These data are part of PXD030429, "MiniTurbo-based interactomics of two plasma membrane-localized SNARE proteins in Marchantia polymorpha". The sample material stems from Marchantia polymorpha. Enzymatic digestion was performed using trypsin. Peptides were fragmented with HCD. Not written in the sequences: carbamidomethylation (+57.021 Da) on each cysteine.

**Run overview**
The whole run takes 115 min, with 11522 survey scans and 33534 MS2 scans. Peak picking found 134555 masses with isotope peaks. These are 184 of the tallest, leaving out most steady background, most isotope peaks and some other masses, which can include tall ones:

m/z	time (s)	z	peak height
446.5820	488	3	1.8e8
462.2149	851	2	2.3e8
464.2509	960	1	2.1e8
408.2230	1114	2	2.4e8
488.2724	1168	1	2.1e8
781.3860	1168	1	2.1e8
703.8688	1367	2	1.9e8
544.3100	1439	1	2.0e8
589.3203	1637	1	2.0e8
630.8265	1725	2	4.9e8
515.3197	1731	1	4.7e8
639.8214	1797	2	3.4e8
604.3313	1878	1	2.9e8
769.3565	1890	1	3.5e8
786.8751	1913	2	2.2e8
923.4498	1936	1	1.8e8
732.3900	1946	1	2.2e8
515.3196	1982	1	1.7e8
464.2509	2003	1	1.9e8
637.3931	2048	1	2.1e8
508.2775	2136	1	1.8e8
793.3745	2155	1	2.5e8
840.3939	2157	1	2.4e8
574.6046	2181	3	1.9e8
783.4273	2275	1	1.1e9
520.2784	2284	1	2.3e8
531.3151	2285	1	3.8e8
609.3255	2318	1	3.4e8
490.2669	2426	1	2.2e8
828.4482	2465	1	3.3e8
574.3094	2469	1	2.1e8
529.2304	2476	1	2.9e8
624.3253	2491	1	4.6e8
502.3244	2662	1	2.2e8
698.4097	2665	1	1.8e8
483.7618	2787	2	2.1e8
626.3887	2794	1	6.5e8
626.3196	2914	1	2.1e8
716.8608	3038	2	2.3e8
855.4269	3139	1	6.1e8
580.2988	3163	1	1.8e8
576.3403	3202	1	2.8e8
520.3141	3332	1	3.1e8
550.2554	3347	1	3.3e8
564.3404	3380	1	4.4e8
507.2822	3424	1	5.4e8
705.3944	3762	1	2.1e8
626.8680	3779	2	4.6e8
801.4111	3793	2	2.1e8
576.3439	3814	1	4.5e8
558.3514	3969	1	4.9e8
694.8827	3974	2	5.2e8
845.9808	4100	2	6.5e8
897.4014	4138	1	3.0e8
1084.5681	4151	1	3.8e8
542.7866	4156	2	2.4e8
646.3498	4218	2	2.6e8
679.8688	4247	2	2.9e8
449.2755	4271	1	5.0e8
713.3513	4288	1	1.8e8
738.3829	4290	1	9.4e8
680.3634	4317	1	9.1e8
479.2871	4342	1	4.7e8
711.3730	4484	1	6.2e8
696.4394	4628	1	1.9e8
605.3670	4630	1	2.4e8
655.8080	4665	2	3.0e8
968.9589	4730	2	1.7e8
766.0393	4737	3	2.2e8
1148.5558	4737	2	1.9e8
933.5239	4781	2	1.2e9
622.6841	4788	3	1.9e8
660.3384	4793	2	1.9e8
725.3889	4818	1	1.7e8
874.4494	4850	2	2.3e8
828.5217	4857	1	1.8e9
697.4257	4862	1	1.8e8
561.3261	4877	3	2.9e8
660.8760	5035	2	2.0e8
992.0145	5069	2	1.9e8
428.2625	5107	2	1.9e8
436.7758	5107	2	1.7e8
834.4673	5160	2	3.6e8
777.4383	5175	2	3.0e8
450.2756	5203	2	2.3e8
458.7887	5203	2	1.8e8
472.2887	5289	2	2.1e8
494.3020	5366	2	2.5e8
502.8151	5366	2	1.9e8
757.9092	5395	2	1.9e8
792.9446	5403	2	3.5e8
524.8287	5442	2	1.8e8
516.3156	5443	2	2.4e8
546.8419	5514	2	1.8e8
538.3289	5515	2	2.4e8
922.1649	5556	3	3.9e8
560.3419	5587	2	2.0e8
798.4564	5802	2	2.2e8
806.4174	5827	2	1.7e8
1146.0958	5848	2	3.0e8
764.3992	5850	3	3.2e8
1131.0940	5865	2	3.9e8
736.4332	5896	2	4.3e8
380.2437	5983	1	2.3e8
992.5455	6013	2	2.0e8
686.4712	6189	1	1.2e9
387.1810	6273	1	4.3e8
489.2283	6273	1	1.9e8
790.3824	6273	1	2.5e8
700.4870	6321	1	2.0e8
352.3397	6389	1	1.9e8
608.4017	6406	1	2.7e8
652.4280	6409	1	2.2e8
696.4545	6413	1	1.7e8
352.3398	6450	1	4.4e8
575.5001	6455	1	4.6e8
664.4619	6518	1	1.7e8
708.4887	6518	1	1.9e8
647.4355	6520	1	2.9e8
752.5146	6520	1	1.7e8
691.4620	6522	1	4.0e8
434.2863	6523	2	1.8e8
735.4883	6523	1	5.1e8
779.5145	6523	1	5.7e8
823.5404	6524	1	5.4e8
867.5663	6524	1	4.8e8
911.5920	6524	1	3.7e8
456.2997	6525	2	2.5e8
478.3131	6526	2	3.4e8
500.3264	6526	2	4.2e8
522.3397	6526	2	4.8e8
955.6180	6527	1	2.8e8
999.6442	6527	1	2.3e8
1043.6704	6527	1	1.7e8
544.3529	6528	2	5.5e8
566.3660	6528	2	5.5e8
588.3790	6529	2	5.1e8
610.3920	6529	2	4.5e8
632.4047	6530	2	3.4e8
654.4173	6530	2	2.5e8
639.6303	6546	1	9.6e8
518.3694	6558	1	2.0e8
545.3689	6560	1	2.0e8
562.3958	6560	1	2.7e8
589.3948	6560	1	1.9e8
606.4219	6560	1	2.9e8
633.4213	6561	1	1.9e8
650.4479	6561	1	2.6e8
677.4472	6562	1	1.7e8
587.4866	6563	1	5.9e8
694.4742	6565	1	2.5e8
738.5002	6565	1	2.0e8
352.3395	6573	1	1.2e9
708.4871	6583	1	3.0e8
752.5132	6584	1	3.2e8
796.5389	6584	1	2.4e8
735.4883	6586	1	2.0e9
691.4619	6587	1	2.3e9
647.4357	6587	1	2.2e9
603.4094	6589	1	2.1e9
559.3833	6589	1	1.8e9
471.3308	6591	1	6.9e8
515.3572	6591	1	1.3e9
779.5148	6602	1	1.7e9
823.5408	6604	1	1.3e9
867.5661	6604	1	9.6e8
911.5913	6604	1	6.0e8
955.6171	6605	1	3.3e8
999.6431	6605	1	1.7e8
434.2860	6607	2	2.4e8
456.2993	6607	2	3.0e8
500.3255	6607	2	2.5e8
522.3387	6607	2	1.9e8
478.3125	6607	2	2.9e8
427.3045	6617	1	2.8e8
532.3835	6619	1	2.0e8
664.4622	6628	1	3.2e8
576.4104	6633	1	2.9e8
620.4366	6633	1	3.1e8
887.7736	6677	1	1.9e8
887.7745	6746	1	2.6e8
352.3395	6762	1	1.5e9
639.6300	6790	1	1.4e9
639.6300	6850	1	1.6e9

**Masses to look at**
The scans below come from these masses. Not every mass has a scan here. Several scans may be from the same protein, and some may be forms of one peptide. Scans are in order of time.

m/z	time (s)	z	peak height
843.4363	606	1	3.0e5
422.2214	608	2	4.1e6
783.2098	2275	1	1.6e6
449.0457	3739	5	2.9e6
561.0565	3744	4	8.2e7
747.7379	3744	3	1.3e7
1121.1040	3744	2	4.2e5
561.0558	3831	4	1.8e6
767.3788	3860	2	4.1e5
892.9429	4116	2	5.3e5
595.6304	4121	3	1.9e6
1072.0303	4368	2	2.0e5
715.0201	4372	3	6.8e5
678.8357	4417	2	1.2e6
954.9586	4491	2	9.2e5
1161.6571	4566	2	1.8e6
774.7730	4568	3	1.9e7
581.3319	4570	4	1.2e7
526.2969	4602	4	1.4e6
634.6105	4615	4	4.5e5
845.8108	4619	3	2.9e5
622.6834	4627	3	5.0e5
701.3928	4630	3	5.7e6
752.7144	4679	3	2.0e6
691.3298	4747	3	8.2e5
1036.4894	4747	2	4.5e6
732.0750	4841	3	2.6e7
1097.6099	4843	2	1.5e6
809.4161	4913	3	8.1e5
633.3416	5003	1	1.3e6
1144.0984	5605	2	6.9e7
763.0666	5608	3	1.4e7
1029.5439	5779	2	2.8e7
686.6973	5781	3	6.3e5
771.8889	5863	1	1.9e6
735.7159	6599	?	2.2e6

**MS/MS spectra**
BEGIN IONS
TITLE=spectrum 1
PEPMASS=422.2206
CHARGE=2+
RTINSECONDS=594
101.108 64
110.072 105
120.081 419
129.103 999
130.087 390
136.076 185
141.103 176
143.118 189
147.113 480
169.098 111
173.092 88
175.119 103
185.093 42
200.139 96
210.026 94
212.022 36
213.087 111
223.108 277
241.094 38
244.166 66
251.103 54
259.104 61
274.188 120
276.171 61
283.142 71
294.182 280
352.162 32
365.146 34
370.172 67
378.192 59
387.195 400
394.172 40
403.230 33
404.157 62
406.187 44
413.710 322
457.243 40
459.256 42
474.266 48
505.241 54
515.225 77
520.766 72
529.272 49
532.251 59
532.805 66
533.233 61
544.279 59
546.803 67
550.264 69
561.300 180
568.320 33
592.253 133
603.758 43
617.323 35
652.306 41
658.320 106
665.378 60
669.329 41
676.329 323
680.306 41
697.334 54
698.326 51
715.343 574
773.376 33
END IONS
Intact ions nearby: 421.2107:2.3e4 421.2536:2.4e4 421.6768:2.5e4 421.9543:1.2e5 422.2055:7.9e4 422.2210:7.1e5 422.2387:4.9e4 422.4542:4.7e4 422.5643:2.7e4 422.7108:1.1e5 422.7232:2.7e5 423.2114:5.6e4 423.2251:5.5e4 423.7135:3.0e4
Sequence: KGNSYFK, probability 0.99
Protein: F-ATPase gamma subunit (Mp_5g19870, A0AAF6BK76)
Ions assigned: {"y1": 147.113, "y2": 294.182, "y3": 457.243, "y4": 544.279, "y5": 658.320, "y6": 715.343, "b4": 387.195, "b5": 550.264, "b6": 697.334, "y1-H2O": 129.103, "y1-NH3": 130.087, "y2-H2O": 276.171, "b2-NH3": 169.098, "b3-NH3": 283.142, "b4-NH3": 370.172, "b5-H2O": 532.251, "b5-NH3": 533.233, "b6-NH3": 680.306, "a1": 101.108, "precursor-NH3 2+": 413.710, "internal SY-CO": 223.108, "internal GNS-H2O": 241.094, "internal SY": 251.103, "internal GNS": 259.104, "internal NSY": 365.146, "Imm-F": 120.081, "Imm-Y": 136.076}

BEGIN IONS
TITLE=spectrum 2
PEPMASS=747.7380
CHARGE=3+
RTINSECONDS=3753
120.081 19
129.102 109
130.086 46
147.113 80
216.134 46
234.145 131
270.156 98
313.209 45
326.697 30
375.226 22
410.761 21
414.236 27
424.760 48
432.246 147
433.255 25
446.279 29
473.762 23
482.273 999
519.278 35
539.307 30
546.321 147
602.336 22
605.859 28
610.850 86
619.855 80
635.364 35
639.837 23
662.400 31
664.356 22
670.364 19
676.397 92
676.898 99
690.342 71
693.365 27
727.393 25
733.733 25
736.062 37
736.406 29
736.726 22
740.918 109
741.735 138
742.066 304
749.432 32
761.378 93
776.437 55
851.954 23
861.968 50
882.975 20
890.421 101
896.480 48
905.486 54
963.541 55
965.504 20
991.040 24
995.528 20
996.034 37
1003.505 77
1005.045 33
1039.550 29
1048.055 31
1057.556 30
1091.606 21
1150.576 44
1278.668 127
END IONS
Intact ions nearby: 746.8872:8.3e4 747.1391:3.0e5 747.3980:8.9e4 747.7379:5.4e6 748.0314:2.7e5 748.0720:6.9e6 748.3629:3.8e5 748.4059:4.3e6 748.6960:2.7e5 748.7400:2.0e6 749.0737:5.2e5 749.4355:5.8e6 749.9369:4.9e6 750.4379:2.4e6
Sequence: RRPEIPVDKFIEAGNSPTSK, probability 0.99
Protein: F-ATPase gamma subunit (Mp_5g19870, A0AAF6BK76)
Ions assigned: {"y1": 147.113, "y2": 234.145, "y4": 432.246, "y5": 519.278, "y7": 690.342, "y8": 761.378, "y9": 890.421, "y10": 1003.505, "y11": 1150.576, "y12": 1278.668, "y12 2+": 639.837, "y16 2+": 851.954, "b2": 313.209, "b4": 539.307, "b4 2+": 270.156, "b5 2+": 326.697, "b6 2+": 375.226, "b7 2+": 424.760, "b8": 963.541, "b8 2+": 482.273, "b9 2+": 546.321, "b10 2+": 619.855, "b11 2+": 676.397, "b12 2+": 740.918, "b13 2+": 776.437, "b15 2+": 861.968, "b16 2+": 905.486, "b19 2+": 1048.055, "y1-H2O": 129.102, "y1-NH3": 130.086, "y2-H2O": 216.134, "y4-H2O": 414.236, "b5-NH3": 635.364, "b8-NH3 2+": 473.762, "b10-H2O 2+": 610.850, "b16-H2O 2+": 896.480, "b18-H2O 2+": 995.528, "precursor-H2O 3+": 741.735, "precursor-NH3 3+": 742.066, "Imm-F": 120.081, "b11 2+ isotope": 676.898, "b18-H2O 2+ isotope": 996.034}

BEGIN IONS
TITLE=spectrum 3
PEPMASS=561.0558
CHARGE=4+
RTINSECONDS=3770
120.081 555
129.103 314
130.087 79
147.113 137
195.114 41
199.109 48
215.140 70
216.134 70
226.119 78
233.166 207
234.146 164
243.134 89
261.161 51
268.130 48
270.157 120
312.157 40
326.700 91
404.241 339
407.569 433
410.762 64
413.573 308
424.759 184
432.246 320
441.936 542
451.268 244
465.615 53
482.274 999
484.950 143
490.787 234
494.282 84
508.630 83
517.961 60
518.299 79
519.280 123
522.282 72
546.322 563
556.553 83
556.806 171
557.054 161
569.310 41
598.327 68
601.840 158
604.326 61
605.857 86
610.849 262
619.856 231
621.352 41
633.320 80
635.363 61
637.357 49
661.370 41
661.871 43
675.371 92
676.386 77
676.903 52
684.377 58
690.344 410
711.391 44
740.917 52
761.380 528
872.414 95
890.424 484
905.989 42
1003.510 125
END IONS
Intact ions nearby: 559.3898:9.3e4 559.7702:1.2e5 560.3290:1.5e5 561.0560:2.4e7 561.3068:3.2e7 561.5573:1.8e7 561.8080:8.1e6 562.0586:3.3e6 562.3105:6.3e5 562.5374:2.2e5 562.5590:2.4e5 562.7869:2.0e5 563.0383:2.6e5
The same neutral mass as scan 2, in a different charge state and at about the same time. Shared peaks include that scan's y1, y2, y4, y5, y7, y8, y9 and y10.
Sequence: RRPEIPVDKFIEAGNSPTSK, probability 0.99
Protein: F-ATPase gamma subunit (Mp_5g19870, A0AAF6BK76)
Ions assigned: {"y1": 147.113, "y2": 234.146, "y4": 432.246, "y5": 519.280, "y6": 633.320, "y7": 690.344, "y8": 761.380, "y9": 890.424, "y10": 1003.510, "b4 2+": 270.157, "b5 2+": 326.700, "b7 2+": 424.759, "b8 2+": 482.274, "b9 2+": 546.322, "b10 2+": 619.856, "b10 3+": 413.573, "b11 3+": 451.268, "b12 2+": 740.917, "b12 3+": 494.282, "b13 3+": 517.961, "y1-H2O": 129.103, "y1-NH3": 130.087, "y2-H2O": 216.134, "y9-H2O": 872.414, "b4-NH3": 522.282, "b5-NH3": 635.363, "b10-H2O 2+": 610.849, "precursor-H2O 4+": 556.553, "precursor-NH3 4+": 556.806, "internal PT": 199.109, "internal EI-CO": 215.140, "internal FI-CO": 233.166, "internal EI": 243.134, "internal FI": 261.161, "internal PVD": 312.157, "internal KFIE": 518.299, "Imm-F": 120.081, "precursor-NH3 4+ isotope": 557.054}

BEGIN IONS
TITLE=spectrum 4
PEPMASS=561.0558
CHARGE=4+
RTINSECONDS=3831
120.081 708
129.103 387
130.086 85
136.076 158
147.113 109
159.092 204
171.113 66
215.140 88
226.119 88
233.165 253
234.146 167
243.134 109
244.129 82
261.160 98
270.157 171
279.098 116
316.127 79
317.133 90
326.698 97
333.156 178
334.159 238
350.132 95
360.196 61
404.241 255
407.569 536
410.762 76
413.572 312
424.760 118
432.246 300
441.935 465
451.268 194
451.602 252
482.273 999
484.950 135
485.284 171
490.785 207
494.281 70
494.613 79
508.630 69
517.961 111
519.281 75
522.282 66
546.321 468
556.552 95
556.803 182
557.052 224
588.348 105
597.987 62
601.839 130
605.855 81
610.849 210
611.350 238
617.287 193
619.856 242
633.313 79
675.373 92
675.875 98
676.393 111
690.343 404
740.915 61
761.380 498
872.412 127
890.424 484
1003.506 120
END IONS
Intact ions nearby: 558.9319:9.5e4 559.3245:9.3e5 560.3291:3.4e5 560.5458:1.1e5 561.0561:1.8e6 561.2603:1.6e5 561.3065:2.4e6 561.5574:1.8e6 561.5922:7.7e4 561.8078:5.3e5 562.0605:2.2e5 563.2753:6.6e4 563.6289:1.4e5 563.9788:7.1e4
The same precursor as scan 3. Shared peaks include that scan's y1, y2, y4, y5, y7, y8, y9 and y10.
Sequence: RRPEIPVDKFIEAGNSPTSK, probability 0.99
Protein: F-ATPase gamma subunit (Mp_5g19870, A0AAF6BK76)
Ions assigned: {"y1": 147.113, "y2": 234.146, "y4": 432.246, "y5": 519.281, "y7": 690.343, "y8": 761.380, "y9": 890.424, "y10": 1003.506, "b4 2+": 270.157, "b5 2+": 326.698, "b7 2+": 424.760, "b8 2+": 482.273, "b9 2+": 546.321, "b10 2+": 619.856, "b10 3+": 413.572, "b11 2+": 676.393, "b11 3+": 451.268, "b12 2+": 740.915, "b12 3+": 494.281, "b13 3+": 517.961, "y1-H2O": 129.103, "y1-NH3": 130.086, "y9-H2O": 872.412, "b4-NH3": 522.282, "b10-H2O 2+": 610.849, "precursor-H2O 4+": 556.552, "precursor-NH3 4+": 556.803, "internal EI-CO": 215.140, "internal FI-CO": 233.165, "internal EI": 243.134, "internal DK": 244.129, "internal FI": 261.160, "Imm-F": 120.081, "b11 3+ isotope": 451.602, "b12 3+ isotope": 494.613, "precursor-NH3 4+ isotope": 557.052, "b10-H2O 2+ isotope": 611.350}

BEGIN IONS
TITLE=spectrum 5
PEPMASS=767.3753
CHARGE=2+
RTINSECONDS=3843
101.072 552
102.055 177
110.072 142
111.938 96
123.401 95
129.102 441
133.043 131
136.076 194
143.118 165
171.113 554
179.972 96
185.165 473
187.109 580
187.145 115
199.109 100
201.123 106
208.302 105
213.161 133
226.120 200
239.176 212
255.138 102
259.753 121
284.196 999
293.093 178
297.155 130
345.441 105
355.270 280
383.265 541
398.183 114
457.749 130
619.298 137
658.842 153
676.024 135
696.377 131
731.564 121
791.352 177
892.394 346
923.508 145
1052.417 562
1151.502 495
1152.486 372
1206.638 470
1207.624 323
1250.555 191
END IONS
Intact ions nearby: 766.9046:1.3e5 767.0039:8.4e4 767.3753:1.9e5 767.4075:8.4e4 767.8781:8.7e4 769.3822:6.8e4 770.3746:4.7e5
Sequence: VALVVCTGDRGLCGG, probability 0.90
Protein: F-ATPase gamma subunit (Mp_5g19870, A0AAF6BK76)
Ions assigned: {"y3": 293.093, "y6": 619.298, "y8": 791.352, "y9": 892.394, "y10": 1052.417, "y11": 1151.502, "y12": 1250.555, "b2": 171.113, "b3": 284.196, "b4": 383.265, "a2": 143.118, "a4": 355.270, "Imm-C(cam)": 133.043}

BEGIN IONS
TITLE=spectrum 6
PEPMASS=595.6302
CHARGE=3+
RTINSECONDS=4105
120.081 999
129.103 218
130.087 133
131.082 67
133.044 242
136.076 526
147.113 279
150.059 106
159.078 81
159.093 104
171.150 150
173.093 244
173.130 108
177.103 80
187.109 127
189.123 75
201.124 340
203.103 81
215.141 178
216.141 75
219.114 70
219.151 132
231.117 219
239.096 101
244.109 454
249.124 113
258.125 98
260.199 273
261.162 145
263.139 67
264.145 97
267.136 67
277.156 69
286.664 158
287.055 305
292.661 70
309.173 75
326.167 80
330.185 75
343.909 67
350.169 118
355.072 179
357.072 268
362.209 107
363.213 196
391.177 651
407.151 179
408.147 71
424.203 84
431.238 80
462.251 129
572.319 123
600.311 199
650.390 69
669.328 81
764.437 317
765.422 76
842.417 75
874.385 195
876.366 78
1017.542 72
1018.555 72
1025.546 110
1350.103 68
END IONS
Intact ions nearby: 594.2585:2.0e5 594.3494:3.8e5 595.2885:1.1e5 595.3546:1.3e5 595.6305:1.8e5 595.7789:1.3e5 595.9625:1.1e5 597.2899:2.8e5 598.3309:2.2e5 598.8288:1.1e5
Sequence: TGDRGLCGGFNNYIIK, probability 0.99
Protein: F-ATPase gamma subunit (Mp_5g19870, A0AAF6BK76)
Ions assigned: {"y1": 147.113, "y2": 260.199, "y5": 650.390, "y6": 764.437, "y9": 1025.546, "y15 2+": 842.417, "b2": 159.078, "b6": 600.311, "b9": 874.385, "y1-H2O": 129.103, "y1-NH3": 130.087, "a2": 131.082, "a6": 572.319, "Imm-F": 120.081, "Imm-C(cam)": 133.044, "Imm-Y": 136.076}

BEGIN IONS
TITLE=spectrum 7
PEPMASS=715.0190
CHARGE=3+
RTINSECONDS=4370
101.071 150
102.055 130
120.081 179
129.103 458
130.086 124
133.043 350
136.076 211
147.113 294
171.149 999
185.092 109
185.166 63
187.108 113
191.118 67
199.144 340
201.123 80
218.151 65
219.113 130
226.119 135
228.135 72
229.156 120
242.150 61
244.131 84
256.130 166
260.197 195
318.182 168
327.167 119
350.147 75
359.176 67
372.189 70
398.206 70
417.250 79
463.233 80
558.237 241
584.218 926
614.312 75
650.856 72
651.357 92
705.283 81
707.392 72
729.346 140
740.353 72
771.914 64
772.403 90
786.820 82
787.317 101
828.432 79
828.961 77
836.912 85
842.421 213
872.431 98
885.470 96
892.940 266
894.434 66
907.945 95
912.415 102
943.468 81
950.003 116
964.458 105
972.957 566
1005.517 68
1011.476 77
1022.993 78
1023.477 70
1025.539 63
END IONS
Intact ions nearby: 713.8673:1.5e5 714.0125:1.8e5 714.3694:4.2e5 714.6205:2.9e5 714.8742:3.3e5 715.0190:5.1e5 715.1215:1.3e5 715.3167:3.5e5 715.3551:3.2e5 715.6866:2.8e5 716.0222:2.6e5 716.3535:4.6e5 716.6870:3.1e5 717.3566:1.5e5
Against scan 6, this peptide measures about 358.17 Da heavier. Recurring here: scan 6's y1, y2, y9 and y15 2+.
Sequence: VVCTGDRGLCGGFNNYIIK, probability 0.90
Protein: F-ATPase gamma subunit (Mp_5g19870, A0AAF6BK76)
Ions assigned: {"y1": 147.113, "y2": 260.197, "y9": 1025.539, "y15 2+": 842.421, "y16 2+": 892.940, "y17 2+": 972.957, "b2": 199.144, "b3": 359.176, "y1-H2O": 129.103, "y1-NH3": 130.086, "a2": 171.149, "Imm-F": 120.081, "Imm-C(cam)": 133.043, "Imm-Y": 136.076}

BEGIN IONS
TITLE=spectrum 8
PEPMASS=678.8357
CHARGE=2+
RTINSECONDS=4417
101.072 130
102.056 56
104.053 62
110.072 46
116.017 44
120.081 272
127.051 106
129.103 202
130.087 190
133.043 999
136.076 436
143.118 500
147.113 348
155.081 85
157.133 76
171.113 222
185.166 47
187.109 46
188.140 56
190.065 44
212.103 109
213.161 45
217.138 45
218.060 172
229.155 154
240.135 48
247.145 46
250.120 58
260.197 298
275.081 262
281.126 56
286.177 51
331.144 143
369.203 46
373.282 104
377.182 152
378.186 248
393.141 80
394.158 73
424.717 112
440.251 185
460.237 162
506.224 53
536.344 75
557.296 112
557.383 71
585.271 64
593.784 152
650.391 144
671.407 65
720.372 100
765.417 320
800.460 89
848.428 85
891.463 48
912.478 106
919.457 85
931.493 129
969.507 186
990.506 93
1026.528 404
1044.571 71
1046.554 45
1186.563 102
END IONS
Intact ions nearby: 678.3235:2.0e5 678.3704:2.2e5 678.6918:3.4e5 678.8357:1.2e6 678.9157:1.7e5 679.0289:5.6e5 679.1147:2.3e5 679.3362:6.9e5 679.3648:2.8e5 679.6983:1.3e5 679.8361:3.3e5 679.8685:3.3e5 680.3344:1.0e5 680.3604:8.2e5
Relative to scan 6, this peptide measures about 428.21 Da lighter. Shared peaks include that scan's y1, y2 and y5.
Sequence: GLCGGFN[Deamidated]NYIIK, probability 0.95
Protein: F-ATPase gamma subunit (Mp_5g19870, A0AAF6BK76)
Ions assigned: {"y1": 147.113, "y2": 260.197, "y3": 373.282, "y4": 536.344, "y5": 650.391, "y6": 765.417, "y7": 912.478, "y8": 969.507, "y9": 1026.528, "y10": 1186.563, "y10 2+": 593.784, "b2": 171.113, "b3": 331.144, "y1-H2O": 129.103, "y1-NH3": 130.087, "y10-NH3 2+": 585.271, "a2": 143.118, "internal CG-CO": 190.065, "internal CG": 218.060, "internal CGG": 275.081, "internal N[Deamidated]NY": 393.141, "internal N[Deamidated]NYI": 506.224, "Imm-F": 120.081, "Imm-C(cam)": 133.043, "Imm-Y": 136.076}

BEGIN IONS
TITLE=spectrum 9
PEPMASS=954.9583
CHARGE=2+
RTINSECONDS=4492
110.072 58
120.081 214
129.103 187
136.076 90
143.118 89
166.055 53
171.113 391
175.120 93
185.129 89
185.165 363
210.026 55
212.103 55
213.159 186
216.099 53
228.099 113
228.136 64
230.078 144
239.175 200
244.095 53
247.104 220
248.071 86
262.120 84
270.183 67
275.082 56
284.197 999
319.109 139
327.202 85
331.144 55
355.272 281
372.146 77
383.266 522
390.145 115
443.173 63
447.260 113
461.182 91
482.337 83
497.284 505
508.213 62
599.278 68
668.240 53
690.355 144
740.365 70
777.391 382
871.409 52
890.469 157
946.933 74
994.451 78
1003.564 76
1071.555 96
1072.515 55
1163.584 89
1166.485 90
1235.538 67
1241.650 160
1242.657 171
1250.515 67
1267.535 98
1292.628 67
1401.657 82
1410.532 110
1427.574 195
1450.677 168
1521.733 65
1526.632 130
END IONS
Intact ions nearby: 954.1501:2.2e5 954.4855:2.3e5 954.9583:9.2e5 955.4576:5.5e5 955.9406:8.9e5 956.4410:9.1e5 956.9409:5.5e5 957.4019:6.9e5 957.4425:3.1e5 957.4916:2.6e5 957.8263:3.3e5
Relative to scan 5, this peptide measures about 375.17 Da heavier. Shared peaks include that scan's b2, b3 and b4. Moved by the same mass: that scan's y6 to 994.451 (y9 here), y9 to 1267.535 (y12 here), y10 to 1427.574 (y13 here).
Sequence: VALVVCTGDRGLCGGFNN, probability 0.99
Protein: F-ATPase gamma subunit (Mp_5g19870, A0AAF6BK76)
Ions assigned: {"y2": 247.104, "y5": 508.213, "y6": 668.240, "y9": 994.451, "y11": 1166.485, "y12": 1267.535, "y13": 1427.574, "y14": 1526.632, "b2": 171.113, "b3": 284.197, "b4": 383.266, "b5": 482.337, "b10": 1071.555, "b12": 1241.650, "y2-NH3": 230.078, "y12-NH3": 1250.515, "y13-NH3": 1410.532, "a2": 143.118, "a4": 355.272, "internal AL": 185.129, "internal LV-CO": 185.165, "internal LV": 213.159, "internal FN": 262.120, "internal CGG": 275.082, "internal CTG": 319.109, "internal GLC": 331.144, "Imm-F": 120.081, "b12 isotope": 1242.657}

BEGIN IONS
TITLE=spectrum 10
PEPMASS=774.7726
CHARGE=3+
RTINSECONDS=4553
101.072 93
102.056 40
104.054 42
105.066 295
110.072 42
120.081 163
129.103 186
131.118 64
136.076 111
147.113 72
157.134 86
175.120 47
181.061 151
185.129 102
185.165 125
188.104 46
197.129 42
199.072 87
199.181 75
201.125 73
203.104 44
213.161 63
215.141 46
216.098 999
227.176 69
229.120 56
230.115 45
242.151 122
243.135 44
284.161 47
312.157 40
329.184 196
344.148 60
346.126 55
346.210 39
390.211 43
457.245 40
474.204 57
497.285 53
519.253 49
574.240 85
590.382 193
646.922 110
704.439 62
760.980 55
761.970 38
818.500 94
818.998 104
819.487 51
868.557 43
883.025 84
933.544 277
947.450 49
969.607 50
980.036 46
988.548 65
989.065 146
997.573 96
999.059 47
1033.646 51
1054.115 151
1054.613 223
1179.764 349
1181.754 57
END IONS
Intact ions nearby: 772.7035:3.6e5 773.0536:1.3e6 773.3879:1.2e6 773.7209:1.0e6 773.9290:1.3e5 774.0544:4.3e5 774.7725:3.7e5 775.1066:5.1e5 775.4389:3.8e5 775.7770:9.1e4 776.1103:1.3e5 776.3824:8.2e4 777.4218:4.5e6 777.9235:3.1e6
Sequence: SQLQTEDIDIPLTQIRPVKK, probability 0.99
Protein: F-ATPase gamma subunit (Mp_5g19870, A0AAF6BK76)
Ions assigned: {"y1": 147.113, "y8": 969.607, "y10": 1179.764, "y10 2+": 590.382, "y11 2+": 646.922, "y12 2+": 704.439, "y13 2+": 760.980, "y14 2+": 818.500, "y15 2+": 883.025, "y16 2+": 933.544, "y17 2+": 997.573, "y18 2+": 1054.115, "b2": 216.098, "b3": 329.184, "b4": 457.245, "y1-H2O": 129.103, "y17-H2O 2+": 988.548, "y17-NH3 2+": 989.065, "b2-NH3": 199.072, "b3-NH3": 312.157, "a2": 188.104, "internal PV": 197.129, "internal DI-CO": 201.125, "internal LT": 215.141, "internal DI": 229.120, "internal QT": 230.115, "internal QL": 242.151, "internal DID": 344.148, "internal TED": 346.126, "Imm-Q": 101.072, "Imm-E": 102.056, "y14 2+ isotope": 818.998, "y18 2+ isotope": 1054.613}

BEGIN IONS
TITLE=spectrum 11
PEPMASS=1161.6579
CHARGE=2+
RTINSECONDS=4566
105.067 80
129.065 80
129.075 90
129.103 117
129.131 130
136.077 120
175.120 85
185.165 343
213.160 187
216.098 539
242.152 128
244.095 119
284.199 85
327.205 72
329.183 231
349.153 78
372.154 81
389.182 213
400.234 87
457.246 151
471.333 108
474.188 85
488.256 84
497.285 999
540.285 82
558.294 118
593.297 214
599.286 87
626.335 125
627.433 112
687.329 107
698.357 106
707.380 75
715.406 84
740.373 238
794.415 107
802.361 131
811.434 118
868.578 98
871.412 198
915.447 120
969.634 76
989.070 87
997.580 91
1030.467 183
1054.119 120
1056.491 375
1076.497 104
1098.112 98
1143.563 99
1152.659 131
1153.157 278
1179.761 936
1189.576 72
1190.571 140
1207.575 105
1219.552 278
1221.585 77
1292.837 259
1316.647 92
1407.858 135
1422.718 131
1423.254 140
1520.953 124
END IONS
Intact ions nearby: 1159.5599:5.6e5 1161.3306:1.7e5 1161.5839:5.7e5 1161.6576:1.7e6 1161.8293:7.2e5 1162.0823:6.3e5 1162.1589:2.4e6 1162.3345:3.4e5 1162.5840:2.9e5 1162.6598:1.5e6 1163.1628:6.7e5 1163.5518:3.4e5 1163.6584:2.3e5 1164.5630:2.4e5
Same neutral mass as scan 10, at another charge and at about the same time. Shared peaks include scan 10's b2, b3, b4, y10, y17 2+ and y18 2+.
Sequence: SQLQTEDIDIPLTQIRPVKK, probability 0.99
Protein: F-ATPase gamma subunit (Mp_5g19870, A0AAF6BK76)
Ions assigned: {"y4": 471.333, "y5": 627.433, "y7": 868.578, "y8": 969.634, "y10": 1179.761, "y11": 1292.837, "y12": 1407.858, "y13": 1520.953, "y17 2+": 997.580, "y18 2+": 1054.119, "b2": 216.098, "b3": 329.183, "b4": 457.246, "b5": 558.294, "b6": 687.329, "b7": 802.361, "b8": 915.447, "b9": 1030.467, "b10": 1143.563, "y1-H2O": 129.103, "y17-NH3 2+": 989.070, "b5-H2O": 540.285, "precursor-H2O 2+": 1152.659, "precursor-NH3 2+": 1153.157, "internal QL": 242.152, "internal QTED": 474.188}

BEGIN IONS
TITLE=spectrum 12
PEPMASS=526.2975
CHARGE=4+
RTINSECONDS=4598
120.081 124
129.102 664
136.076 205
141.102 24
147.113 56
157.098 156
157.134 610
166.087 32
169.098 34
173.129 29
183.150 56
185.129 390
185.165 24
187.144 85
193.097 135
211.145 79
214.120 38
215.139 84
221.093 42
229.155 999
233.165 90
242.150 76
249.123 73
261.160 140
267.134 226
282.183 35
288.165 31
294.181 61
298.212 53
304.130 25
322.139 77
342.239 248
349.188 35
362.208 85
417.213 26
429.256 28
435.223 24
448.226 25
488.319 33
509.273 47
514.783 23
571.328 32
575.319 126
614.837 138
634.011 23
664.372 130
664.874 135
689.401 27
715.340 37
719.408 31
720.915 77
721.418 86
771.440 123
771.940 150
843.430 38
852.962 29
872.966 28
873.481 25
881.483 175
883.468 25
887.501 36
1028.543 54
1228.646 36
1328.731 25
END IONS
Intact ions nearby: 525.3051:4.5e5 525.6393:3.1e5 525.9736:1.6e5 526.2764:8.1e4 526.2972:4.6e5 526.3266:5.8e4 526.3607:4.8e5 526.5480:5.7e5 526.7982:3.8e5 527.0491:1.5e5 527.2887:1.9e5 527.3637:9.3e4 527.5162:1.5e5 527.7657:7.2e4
Against scan 1, this peptide measures about 1258.73 Da heavier. Recurring here: that scan's y1, y2 and y6.
Sequence: ALGVGYTIVSIGKKGNSYFK, probability 0.99
Protein: F-ATPase gamma subunit (Mp_5g19870, A0AAF6BK76)
Ions assigned: {"y1": 147.113, "y2": 294.181, "y6": 715.340, "y7": 843.430, "y9": 1028.543, "y9 2+": 514.783, "y10 2+": 571.328, "y11": 1228.646, "y11 2+": 614.837, "y12 2+": 664.372, "y13 2+": 720.915, "y14 2+": 771.440, "y15 2+": 852.962, "y16 2+": 881.483, "b2": 185.129, "b3": 242.150, "y1-H2O": 129.102, "y16-NH3 2+": 872.966, "a2": 157.134, "internal GVG": 214.120, "internal GYT-H2O": 304.130, "internal GYT": 322.139, "internal GYTI": 435.223, "Imm-F": 120.081, "Imm-Y": 136.076, "y12 2+ isotope": 664.874, "y13 2+ isotope": 721.418, "y14 2+ isotope": 771.940}

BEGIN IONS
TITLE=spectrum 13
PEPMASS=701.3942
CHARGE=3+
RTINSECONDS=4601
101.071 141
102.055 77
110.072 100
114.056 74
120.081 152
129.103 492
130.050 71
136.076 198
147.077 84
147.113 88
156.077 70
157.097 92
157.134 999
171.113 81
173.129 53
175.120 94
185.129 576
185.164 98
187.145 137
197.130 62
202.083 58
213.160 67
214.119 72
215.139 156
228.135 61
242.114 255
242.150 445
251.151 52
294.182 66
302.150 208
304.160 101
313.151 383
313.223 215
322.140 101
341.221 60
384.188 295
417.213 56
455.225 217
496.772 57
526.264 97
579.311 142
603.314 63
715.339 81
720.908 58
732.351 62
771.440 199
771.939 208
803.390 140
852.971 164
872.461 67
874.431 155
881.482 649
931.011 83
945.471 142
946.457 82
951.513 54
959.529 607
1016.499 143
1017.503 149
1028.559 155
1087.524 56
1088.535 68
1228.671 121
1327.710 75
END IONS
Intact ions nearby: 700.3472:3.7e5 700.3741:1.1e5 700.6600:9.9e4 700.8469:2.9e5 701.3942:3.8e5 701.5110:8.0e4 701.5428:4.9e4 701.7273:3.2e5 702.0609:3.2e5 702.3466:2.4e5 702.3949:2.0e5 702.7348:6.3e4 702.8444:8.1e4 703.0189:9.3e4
The same neutral mass as scan 12, at another charge and at about the same time. The peaks in common include that scan's y2, y6, y9, y11, y13 2+, y14 2+, y15 2+ and y16 2+.
Sequence: ALGVGYTIVSIGKKGNSYFK, probability 0.99
Protein: F-ATPase gamma subunit (Mp_5g19870, A0AAF6BK76)
Ions assigned: {"y1": 147.113, "y2": 294.182, "y6": 715.339, "y9": 1028.559, "y11": 1228.671, "y13 2+": 720.908, "y14 2+": 771.440, "y15 2+": 852.971, "y16 2+": 881.482, "y17 2+": 931.011, "y18 2+": 959.529, "b2": 185.129, "b3": 242.150, "b4": 341.221, "y1-H2O": 129.103, "y4-H2O": 526.264, "a2": 157.134, "a4": 313.223, "internal GV": 157.097, "internal LG": 171.113, "internal IV-CO": 185.164, "internal TI-CO": 187.145, "internal TI-H2O": 197.130, "internal NS": 202.083, "internal IV": 213.160, "internal GVG": 214.119, "internal TI": 215.139, "internal GYT": 322.140, "Imm-F": 120.081, "Imm-Y": 136.076, "y14 2+ isotope": 771.939}

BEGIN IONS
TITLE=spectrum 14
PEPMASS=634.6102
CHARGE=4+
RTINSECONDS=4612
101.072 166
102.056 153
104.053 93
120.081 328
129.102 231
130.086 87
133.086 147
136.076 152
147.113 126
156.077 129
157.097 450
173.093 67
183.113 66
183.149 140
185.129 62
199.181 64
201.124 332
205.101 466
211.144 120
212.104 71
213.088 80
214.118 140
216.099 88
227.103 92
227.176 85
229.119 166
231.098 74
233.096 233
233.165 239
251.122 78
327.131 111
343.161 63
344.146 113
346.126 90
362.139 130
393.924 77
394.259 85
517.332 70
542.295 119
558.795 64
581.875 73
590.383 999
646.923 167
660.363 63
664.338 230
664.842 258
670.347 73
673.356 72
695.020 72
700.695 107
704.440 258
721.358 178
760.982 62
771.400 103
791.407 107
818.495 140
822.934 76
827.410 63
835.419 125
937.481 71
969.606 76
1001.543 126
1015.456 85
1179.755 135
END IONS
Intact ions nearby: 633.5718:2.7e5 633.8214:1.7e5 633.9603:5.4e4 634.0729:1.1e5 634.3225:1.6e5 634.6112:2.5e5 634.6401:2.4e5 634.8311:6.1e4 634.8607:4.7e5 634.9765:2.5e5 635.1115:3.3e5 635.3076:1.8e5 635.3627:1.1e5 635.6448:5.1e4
Against scan 11, this peptide measures about 213.11 Da heavier. Shared peaks include scan 11's y10. Shifted by that mass: that scan's b3 to 542.295 (b5 here), b4 to 670.347 (b6 here), b5 to 771.400 (b7 here), b7 to 1015.456 (b9 here).
Sequence: VNSQLQTEDIDIPLTQIRPVKK, probability 0.99
Protein: F-ATPase gamma subunit (Mp_5g19870, A0AAF6BK76)
Ions assigned: {"y1": 147.113, "y10": 1179.755, "y10 2+": 590.383, "y10 3+": 393.924, "y11 2+": 646.923, "y12 2+": 704.440, "y13 2+": 760.982, "y14 2+": 818.495, "b2": 214.118, "b5": 542.295, "b6": 670.347, "b7": 771.400, "b9": 1015.456, "y1-H2O": 129.102, "y1-NH3": 130.086, "y10-NH3 2+": 581.875, "internal DID": 344.146, "internal TED": 346.126, "Imm-Q": 101.072, "Imm-E": 102.056, "y10 3+ isotope": 394.259}

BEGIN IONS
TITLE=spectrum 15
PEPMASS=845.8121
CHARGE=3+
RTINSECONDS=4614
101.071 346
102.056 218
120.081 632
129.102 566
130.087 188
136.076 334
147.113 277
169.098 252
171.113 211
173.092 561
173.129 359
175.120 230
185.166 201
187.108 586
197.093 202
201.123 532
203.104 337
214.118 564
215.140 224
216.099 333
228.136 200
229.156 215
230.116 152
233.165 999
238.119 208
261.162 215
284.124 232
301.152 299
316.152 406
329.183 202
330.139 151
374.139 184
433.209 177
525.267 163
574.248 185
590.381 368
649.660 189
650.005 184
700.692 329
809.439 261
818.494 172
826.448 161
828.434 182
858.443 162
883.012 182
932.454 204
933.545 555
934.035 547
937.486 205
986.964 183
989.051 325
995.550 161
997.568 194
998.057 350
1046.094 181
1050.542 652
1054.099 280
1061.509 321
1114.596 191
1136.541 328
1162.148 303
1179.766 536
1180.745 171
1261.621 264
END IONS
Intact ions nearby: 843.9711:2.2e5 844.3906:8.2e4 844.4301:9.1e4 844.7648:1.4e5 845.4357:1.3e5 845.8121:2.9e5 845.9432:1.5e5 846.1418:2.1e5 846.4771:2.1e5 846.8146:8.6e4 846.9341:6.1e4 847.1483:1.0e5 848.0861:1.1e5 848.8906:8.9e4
The same neutral mass as scan 14, in a different charge state and at about the same time. The peaks in common include scan 14's b2, y1, y10, y10 2+ and y14 2+.
Sequence: VNSQLQTEDIDIPLTQIRPVKK, probability 0.90
Protein: F-ATPase gamma subunit (Mp_5g19870, A0AAF6BK76)
Ions assigned: {"y1": 147.113, "y10": 1179.766, "y10 2+": 590.381, "y14 2+": 818.494, "y15 2+": 883.012, "y16 2+": 933.545, "y17 2+": 997.568, "y18 2+": 1054.099, "b2": 214.118, "b3": 301.152, "y1-H2O": 129.102, "y1-NH3": 130.087, "y17-NH3 2+": 989.051, "b2-NH3": 197.093, "b3-NH3": 284.124, "b5-NH3": 525.267, "internal SQL": 329.183, "internal NSQ": 330.139, "Imm-Q": 101.071, "Imm-E": 102.056}

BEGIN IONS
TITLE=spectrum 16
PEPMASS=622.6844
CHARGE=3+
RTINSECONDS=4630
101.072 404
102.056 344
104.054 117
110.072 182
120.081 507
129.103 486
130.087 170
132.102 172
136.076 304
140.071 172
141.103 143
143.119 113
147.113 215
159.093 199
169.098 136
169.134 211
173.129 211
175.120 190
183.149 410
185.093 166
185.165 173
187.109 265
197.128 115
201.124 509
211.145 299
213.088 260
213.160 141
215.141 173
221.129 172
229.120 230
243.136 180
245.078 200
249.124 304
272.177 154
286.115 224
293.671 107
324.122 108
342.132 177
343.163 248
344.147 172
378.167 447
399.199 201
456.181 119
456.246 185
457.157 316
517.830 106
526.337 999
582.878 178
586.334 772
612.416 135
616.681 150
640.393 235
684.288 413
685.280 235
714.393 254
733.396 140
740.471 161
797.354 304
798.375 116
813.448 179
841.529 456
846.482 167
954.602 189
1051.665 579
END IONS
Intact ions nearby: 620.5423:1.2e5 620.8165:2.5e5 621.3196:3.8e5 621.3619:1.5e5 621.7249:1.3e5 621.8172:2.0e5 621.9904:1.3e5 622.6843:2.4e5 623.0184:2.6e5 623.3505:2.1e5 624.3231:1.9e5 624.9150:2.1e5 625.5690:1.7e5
Sequence: QTEDIDIPLTQIRPVK, probability 0.99
Protein: F-ATPase gamma subunit (Mp_5g19870, A0AAF6BK76)
Ions assigned: {"y1": 147.113, "y5": 612.416, "y6": 740.471, "y7": 841.529, "y8": 954.602, "y9": 1051.665, "y9 2+": 526.337, "y10 2+": 582.878, "y11 2+": 640.393, "y1-H2O": 129.103, "y1-NH3": 130.087, "y9-NH3 2+": 517.830, "b2-NH3": 213.088, "b3-NH3": 342.132, "b4-H2O": 456.181, "b4-NH3": 457.157, "b6-H2O": 684.288, "a1": 101.072, "precursor-H2O 3+": 616.681, "internal DID": 344.147, "Imm-E": 102.056}

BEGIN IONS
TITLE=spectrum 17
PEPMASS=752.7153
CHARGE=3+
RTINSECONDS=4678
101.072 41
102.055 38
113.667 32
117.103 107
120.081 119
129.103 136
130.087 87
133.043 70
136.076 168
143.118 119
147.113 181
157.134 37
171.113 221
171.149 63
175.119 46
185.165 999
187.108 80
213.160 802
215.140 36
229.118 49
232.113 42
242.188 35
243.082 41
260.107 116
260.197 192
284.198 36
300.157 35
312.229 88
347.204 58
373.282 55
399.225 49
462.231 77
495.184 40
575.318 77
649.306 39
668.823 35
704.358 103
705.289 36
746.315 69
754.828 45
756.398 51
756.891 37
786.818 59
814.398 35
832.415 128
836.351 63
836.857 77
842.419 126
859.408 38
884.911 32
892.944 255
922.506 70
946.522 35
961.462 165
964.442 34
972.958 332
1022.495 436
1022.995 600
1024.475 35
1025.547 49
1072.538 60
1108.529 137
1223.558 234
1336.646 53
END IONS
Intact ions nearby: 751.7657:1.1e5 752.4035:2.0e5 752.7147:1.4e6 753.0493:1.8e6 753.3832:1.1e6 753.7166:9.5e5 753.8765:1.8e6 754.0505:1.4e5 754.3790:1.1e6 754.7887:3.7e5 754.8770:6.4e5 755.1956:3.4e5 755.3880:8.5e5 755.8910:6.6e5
Against scan 7, this peptide measures about 113.09 Da heavier. Recurring here: that scan's y1, y2, y9, y15 2+, y16 2+ and y17 2+. Shifted by that mass: scan 7's b2 to 312.229 (b3 here).
Sequence: LVVCTGDRGLCGGFNNYIIK, probability 0.90
Protein: F-ATPase gamma subunit (Mp_5g19870, A0AAF6BK76)
Ions assigned: {"y1": 147.113, "y2": 260.197, "y3": 373.282, "y9": 1025.547, "y13 2+": 756.398, "y15 2+": 842.419, "y16 2+": 892.944, "y17 2+": 972.958, "y18 2+": 1022.495, "b2": 213.160, "b3": 312.229, "y1-H2O": 129.103, "y1-NH3": 130.087, "y2-H2O": 242.188, "y17-NH3 2+": 964.442, "a2": 185.165, "internal GL-CO": 143.118, "internal GL": 171.113, "internal VC-CO": 232.113, "internal VC": 260.107, "Imm-F": 120.081, "Imm-C(cam)": 133.043, "Imm-Y": 136.076, "y18 2+ isotope": 1022.995}

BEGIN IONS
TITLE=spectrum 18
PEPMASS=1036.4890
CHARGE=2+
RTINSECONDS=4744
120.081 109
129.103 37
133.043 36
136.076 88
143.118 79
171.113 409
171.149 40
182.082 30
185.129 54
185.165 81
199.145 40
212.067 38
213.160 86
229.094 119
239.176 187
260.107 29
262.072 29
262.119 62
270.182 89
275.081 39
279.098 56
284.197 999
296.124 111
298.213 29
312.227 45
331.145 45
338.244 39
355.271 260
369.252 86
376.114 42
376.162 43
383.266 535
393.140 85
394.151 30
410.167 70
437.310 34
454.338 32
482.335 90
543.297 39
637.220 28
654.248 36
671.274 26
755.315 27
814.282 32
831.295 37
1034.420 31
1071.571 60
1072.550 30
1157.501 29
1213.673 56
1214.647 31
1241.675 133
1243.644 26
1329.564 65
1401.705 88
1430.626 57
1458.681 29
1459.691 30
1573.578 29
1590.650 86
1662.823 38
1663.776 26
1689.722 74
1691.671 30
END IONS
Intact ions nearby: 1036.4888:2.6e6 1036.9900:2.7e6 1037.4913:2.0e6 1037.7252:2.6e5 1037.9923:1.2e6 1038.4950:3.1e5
Against scan 9, the neutral mass is about 163.06 Da heavier. Shared peaks include scan 9's b2, b3, b4, b5, b10 and b12. Shifted by that mass: that scan's y2 to 410.167 (y3 here), y5 to 671.274 (y6 here), y6 to 831.295 (y7 here), y9 to 1157.501 (y10 here), y11 to 1329.564 (y12 here).
Sequence: VALVVCTGDRGLCGGFNNY, probability 0.99
Protein: F-ATPase gamma subunit (Mp_5g19870, A0AAF6BK76)
Ions assigned: {"y1": 182.082, "y2": 296.124, "y3": 410.167, "y6": 671.274, "y7": 831.295, "y10": 1157.501, "y12": 1329.564, "y13": 1430.626, "y14": 1590.650, "y15": 1689.722, "b2": 171.113, "b3": 284.197, "b4": 383.266, "b5": 482.335, "b10": 1071.571, "b12": 1241.675, "b13": 1401.705, "b16": 1662.823, "y2-NH3": 279.098, "y3-NH3": 393.140, "y6-NH3": 654.248, "y7-NH3": 814.282, "a2": 143.118, "a4": 355.271, "a5": 454.338, "a12": 1213.673, "internal VV-CO": 171.149, "internal AL": 185.129, "internal LV-CO": 185.165, "internal VV": 199.145, "internal LV": 213.160, "internal NN": 229.094, "internal VC": 260.107, "internal FN": 262.119, "internal CGG": 275.081, "internal LVV": 312.227, "internal GLC": 331.145, "internal FNN": 376.162, "Imm-F": 120.081, "Imm-C(cam)": 133.043, "Imm-Y": 136.076}

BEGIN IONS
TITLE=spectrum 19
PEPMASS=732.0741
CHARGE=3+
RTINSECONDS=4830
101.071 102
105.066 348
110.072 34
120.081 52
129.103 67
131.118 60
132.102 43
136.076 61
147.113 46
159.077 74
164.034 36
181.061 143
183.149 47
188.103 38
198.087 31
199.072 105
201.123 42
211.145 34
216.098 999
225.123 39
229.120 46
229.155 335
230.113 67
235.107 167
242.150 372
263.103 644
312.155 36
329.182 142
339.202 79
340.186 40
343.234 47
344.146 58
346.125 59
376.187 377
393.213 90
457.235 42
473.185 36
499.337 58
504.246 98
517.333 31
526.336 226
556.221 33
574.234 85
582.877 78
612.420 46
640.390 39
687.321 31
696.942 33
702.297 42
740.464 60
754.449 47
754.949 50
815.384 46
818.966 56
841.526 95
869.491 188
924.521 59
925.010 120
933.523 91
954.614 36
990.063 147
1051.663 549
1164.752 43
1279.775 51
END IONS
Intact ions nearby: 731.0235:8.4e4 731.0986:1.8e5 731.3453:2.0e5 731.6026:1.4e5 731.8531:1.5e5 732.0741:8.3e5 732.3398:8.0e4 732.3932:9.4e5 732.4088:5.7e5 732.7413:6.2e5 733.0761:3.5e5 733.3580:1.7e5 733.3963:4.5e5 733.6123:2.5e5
Relative to scan 10, this peptide measures about 128.10 Da lighter. The peaks in common include that scan's b2, b3, b4 and y1. Shifted by that mass, divided by the ion's charge: scan 10's y8 to 841.526 (y7 here), y10 to 1051.663 (y9 here), y10 2+ to 526.336 (y9 2+ here), y11 2+ to 582.877 (y10 2+ here), y12 2+ to 640.390 (y11 2+ here).
Sequence: SQLQTEDIDIPLTQIRPVK, probability 0.99
Protein: F-ATPase gamma subunit (Mp_5g19870, A0AAF6BK76)
Ions assigned: {"y1": 147.113, "y3": 343.234, "y4": 499.337, "y5": 612.420, "y7": 841.526, "y8": 954.614, "y9": 1051.663, "y9 2+": 526.336, "y10": 1164.752, "y10 2+": 582.877, "y11": 1279.775, "y11 2+": 640.390, "y13 2+": 754.449, "y14 2+": 818.966, "y15 2+": 869.491, "y16 2+": 933.523, "y17 2+": 990.063, "b2": 216.098, "b3": 329.182, "b4": 457.235, "y1-H2O": 129.103, "y2-NH3": 229.155, "y9-H2O 2+": 517.333, "y16-H2O 2+": 924.521, "y16-NH3 2+": 925.010, "b2-H2O": 198.087, "b2-NH3": 199.072, "b3-NH3": 312.155, "a2": 188.103, "internal IP-CO": 183.149, "internal DI-CO": 201.123, "internal IP": 211.145, "internal DI": 229.120, "internal QT": 230.113, "internal QL": 242.150, "internal DID": 344.146, "internal TED": 346.125, "internal EDID": 473.185, "Imm-Q": 101.071, "y13 2+ isotope": 754.949}

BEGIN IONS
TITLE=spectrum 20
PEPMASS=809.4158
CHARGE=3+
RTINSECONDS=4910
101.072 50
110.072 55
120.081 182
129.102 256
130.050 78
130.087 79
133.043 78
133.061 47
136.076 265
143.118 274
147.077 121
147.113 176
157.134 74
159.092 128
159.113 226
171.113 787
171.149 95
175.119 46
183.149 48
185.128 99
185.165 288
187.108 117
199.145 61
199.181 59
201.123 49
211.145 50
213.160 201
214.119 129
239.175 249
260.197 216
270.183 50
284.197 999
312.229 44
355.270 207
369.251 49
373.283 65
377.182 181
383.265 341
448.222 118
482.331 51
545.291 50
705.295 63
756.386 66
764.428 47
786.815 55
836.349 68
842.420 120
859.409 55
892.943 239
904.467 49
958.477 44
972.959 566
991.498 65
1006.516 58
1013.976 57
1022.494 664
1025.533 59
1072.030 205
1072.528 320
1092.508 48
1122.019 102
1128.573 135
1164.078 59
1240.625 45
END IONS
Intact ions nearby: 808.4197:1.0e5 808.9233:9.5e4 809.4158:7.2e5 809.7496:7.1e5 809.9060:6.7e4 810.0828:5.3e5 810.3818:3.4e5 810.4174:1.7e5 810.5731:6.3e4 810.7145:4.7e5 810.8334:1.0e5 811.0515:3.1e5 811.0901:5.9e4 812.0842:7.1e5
Compared with scan 17, the neutral mass is about 170.10 Da heavier. Shared peaks include scan 17's y2, y3, y9, y13 2+, y15 2+, y16 2+, y17 2+ and y18 2+. Shifted by that mass: that scan's b2 to 383.265 (b4 here), b3 to 482.331 (b5 here).
Sequence: VALVVCTGDRGLCGGFNNYIIK, probability 0.99
Protein: F-ATPase gamma subunit (Mp_5g19870, A0AAF6BK76)
Ions assigned: {"y1": 147.113, "y2": 260.197, "y3": 373.283, "y6": 764.428, "y9": 1025.533, "y13 2+": 756.386, "y15 2+": 842.420, "y16 2+": 892.943, "y17 2+": 972.959, "y18 2+": 1022.494, "y19 2+": 1072.030, "y21 2+": 1164.078, "b2": 171.113, "b3": 284.197, "b4": 383.265, "b5": 482.331, "b11": 1128.573, "y1-H2O": 129.102, "y1-NH3": 130.087, "y3-H2O": 355.270, "y18-NH3 2+": 1013.976, "a2": 143.118, "internal AL-CO": 157.134, "internal VV-CO": 171.149, "internal AL": 185.128, "internal LV-CO": 185.165, "internal VV": 199.145, "internal LV": 213.160, "internal LVV": 312.229, "Imm-F": 120.081, "Imm-C(cam)": 133.043, "Imm-Y": 136.076, "y19 2+ isotope": 1072.528}

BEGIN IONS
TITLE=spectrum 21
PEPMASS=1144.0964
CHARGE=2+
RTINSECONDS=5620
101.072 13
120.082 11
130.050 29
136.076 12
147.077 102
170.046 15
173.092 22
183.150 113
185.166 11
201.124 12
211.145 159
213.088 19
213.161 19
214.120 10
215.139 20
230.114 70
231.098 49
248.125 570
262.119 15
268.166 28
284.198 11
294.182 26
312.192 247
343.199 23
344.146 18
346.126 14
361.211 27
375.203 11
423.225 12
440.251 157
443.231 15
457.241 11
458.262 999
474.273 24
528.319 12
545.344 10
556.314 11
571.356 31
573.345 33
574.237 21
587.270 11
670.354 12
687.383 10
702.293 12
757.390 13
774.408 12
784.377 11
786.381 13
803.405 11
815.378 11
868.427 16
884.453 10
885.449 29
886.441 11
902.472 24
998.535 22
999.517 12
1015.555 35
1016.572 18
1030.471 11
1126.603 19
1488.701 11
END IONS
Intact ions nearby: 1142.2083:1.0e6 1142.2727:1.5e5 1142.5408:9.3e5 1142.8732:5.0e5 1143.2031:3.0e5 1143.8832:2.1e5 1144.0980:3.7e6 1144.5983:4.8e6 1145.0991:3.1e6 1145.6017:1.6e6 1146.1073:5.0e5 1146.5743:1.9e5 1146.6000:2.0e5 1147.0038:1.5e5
Sequence: VLFNVNSQLQTEDIDIPLTQ, probability 0.99
Protein: F-ATPase gamma subunit (Mp_5g19870, A0AAF6BK76)
Ions assigned: {"y1": 147.077, "y2": 248.125, "y3": 361.211, "y4": 458.262, "y5": 571.356, "b2": 213.161, "b4": 474.273, "b5": 573.345, "b6": 687.383, "b7": 774.408, "b8": 902.472, "b9": 1015.555, "y1-NH3": 130.050, "y2-H2O": 230.114, "y2-NH3": 231.098, "y3-H2O": 343.199, "y4-H2O": 440.251, "b4-NH3": 457.241, "b5-NH3": 556.314, "b6-NH3": 670.354, "b7-NH3": 757.390, "b8-H2O": 884.453, "b8-NH3": 885.449, "b9-NH3": 998.535, "b10-NH3": 1126.603, "a2": 185.166, "a5": 545.344, "internal IP-CO": 183.150, "internal IP": 211.145, "internal NV": 214.120, "internal LT": 215.139, "internal FN": 262.119, "internal PLT-H2O": 294.182, "internal PLT": 312.192, "internal DID": 344.146, "internal TED": 346.126, "internal LFN": 375.203, "Imm-Q": 101.072, "Imm-F": 120.082}

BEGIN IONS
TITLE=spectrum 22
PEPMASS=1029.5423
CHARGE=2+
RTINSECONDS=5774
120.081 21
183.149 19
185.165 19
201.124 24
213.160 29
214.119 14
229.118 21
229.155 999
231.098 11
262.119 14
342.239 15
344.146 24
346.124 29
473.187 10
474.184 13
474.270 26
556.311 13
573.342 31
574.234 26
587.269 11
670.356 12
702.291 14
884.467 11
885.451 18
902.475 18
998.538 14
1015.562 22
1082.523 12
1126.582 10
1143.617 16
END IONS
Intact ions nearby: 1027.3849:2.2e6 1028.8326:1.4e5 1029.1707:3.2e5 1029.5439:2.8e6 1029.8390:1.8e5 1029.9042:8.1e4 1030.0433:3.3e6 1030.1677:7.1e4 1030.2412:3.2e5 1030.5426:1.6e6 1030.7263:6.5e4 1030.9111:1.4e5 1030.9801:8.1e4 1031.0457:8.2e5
Relative to scan 21, the neutral mass is about 229.11 Da lighter. Shared peaks include scan 21's b2, b4, b5, b8 and b9. Shifted by that mass: scan 21's y4 to 229.155 (y2 here), y5 to 342.239 (y3 here).
Sequence: VLFNVNSQLQTEDIDIPL, probability 0.90
Protein: F-ATPase gamma subunit (Mp_5g19870, A0AAF6BK76)
Ions assigned: {"y2": 229.155, "y3": 342.239, "b2": 213.160, "b4": 474.270, "b5": 573.342, "b8": 902.475, "b9": 1015.562, "b10": 1143.617, "b5-NH3": 556.311, "b6-NH3": 670.356, "b8-H2O": 884.467, "b8-NH3": 885.451, "b9-NH3": 998.538, "b10-NH3": 1126.582, "a2": 185.165, "internal DI-CO": 201.124, "internal NV": 214.119, "internal DI": 229.118, "internal TE": 231.098, "internal FN": 262.119, "internal DID": 344.146, "internal TED": 346.124, "internal EDID": 473.187, "internal QTED": 474.184, "Imm-F": 120.081}

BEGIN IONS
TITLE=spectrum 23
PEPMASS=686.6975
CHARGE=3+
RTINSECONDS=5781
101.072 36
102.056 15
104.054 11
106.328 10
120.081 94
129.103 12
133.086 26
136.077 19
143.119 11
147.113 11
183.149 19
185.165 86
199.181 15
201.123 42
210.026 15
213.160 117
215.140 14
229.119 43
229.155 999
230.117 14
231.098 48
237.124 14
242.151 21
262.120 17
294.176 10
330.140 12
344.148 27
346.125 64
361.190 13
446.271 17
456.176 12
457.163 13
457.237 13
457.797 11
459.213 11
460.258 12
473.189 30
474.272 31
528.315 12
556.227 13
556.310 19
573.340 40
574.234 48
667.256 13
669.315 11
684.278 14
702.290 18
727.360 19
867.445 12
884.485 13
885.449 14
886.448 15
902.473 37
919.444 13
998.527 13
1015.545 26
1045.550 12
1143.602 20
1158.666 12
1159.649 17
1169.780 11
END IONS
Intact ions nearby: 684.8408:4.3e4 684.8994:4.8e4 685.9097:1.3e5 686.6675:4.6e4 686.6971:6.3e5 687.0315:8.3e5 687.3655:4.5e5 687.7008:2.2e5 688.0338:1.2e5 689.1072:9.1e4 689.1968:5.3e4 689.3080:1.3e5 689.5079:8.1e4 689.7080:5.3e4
Same neutral mass as scan 22, at another charge and at about the same time. Shared peaks include that scan's b2, b4, b5, b8 and y2.
Sequence: VLFNVNSQLQTEDIDIPL, probability 0.90
Protein: F-ATPase gamma subunit (Mp_5g19870, A0AAF6BK76)
Ions assigned: {"y2": 229.155, "b2": 213.160, "b4": 474.272, "b5": 573.340, "b8": 902.473, "b5-NH3": 556.310, "b8-NH3": 885.449, "b9-NH3": 998.527, "a2": 185.165, "internal DI-CO": 201.123, "internal DI": 229.119, "internal TE": 231.098, "internal QL": 242.151, "internal FN": 262.120, "internal NSQ": 330.140, "internal DID": 344.148, "internal TED": 346.125, "internal FNV": 361.190, "internal TEDI": 459.213, "internal EDID": 473.189, "Imm-Q": 101.072, "Imm-E": 102.056, "Imm-F": 120.081, "b8-NH3 isotope": 886.448}

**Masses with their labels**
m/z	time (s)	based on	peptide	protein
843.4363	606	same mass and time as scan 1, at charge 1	KGNSYFK	F-ATPase gamma subunit (A0AAF6BK76)
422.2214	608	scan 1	KGNSYFK	F-ATPase gamma subunit (A0AAF6BK76)
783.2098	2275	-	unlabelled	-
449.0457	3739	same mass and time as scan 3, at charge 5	RRPEIPVDKFIEAGNSPTSK	F-ATPase gamma subunit (A0AAF6BK76)
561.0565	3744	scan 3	RRPEIPVDKFIEAGNSPTSK	F-ATPase gamma subunit (A0AAF6BK76)
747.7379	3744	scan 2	RRPEIPVDKFIEAGNSPTSK	F-ATPase gamma subunit (A0AAF6BK76)
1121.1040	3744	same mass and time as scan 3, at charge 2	RRPEIPVDKFIEAGNSPTSK	F-ATPase gamma subunit (A0AAF6BK76)
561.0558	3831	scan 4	RRPEIPVDKFIEAGNSPTSK	F-ATPase gamma subunit (A0AAF6BK76)
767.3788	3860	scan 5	VALVVCTGDRGLCGG	F-ATPase gamma subunit (A0AAF6BK76)
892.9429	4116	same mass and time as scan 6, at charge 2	TGDRGLCGGFNNYIIK	F-ATPase gamma subunit (A0AAF6BK76)
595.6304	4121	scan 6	TGDRGLCGGFNNYIIK	F-ATPase gamma subunit (A0AAF6BK76)
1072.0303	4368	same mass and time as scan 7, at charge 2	VVCTGDRGLCGGFNNYIIK	F-ATPase gamma subunit (A0AAF6BK76)
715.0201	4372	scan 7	VVCTGDRGLCGGFNNYIIK	F-ATPase gamma subunit (A0AAF6BK76)
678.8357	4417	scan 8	GLCGGFN[Deamidated]NYIIK	F-ATPase gamma subunit (A0AAF6BK76)
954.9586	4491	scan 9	VALVVCTGDRGLCGGFNN	F-ATPase gamma subunit (A0AAF6BK76)
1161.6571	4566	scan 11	SQLQTEDIDIPLTQIRPVKK	F-ATPase gamma subunit (A0AAF6BK76)
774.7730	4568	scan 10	SQLQTEDIDIPLTQIRPVKK	F-ATPase gamma subunit (A0AAF6BK76)
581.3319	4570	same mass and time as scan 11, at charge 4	SQLQTEDIDIPLTQIRPVKK	F-ATPase gamma subunit (A0AAF6BK76)
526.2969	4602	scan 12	ALGVGYTIVSIGKKGNSYFK	F-ATPase gamma subunit (A0AAF6BK76)
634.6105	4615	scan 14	VNSQLQTEDIDIPLTQIRPVKK	F-ATPase gamma subunit (A0AAF6BK76)
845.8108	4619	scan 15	VNSQLQTEDIDIPLTQIRPVKK	F-ATPase gamma subunit (A0AAF6BK76)
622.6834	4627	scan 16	QTEDIDIPLTQIRPVK	F-ATPase gamma subunit (A0AAF6BK76)
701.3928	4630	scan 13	ALGVGYTIVSIGKKGNSYFK	F-ATPase gamma subunit (A0AAF6BK76)
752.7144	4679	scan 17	LVVCTGDRGLCGGFNNYIIK	F-ATPase gamma subunit (A0AAF6BK76)
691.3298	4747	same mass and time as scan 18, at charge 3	VALVVCTGDRGLCGGFNNY	F-ATPase gamma subunit (A0AAF6BK76)
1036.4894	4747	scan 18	VALVVCTGDRGLCGGFNNY	F-ATPase gamma subunit (A0AAF6BK76)
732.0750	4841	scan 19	SQLQTEDIDIPLTQIRPVK	F-ATPase gamma subunit (A0AAF6BK76)
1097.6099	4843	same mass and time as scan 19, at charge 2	SQLQTEDIDIPLTQIRPVK	F-ATPase gamma subunit (A0AAF6BK76)
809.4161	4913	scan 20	VALVVCTGDRGLCGGFNNYIIK	F-ATPase gamma subunit (A0AAF6BK76)
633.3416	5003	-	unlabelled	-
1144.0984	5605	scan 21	VLFNVNSQLQTEDIDIPLTQ	F-ATPase gamma subunit (A0AAF6BK76)
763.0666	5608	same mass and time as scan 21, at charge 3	VLFNVNSQLQTEDIDIPLTQ	F-ATPase gamma subunit (A0AAF6BK76)
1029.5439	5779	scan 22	VLFNVNSQLQTEDIDIPL	F-ATPase gamma subunit (A0AAF6BK76)
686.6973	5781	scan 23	VLFNVNSQLQTEDIDIPL	F-ATPase gamma subunit (A0AAF6BK76)
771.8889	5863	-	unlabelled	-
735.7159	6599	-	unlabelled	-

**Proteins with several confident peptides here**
- Scans 1, 2, 3, 4, 5, 6, 7, 8, 9, 10, 11, 12, 13, 14, 15, 16, 17, 18, 19, 20, 21, 22 and 23: 17 peptides of F-ATPase gamma subunit (Mp_5g19870, A0AAF6BK76). These scans cover residues 112-159 and 170-209 of its 384 residues.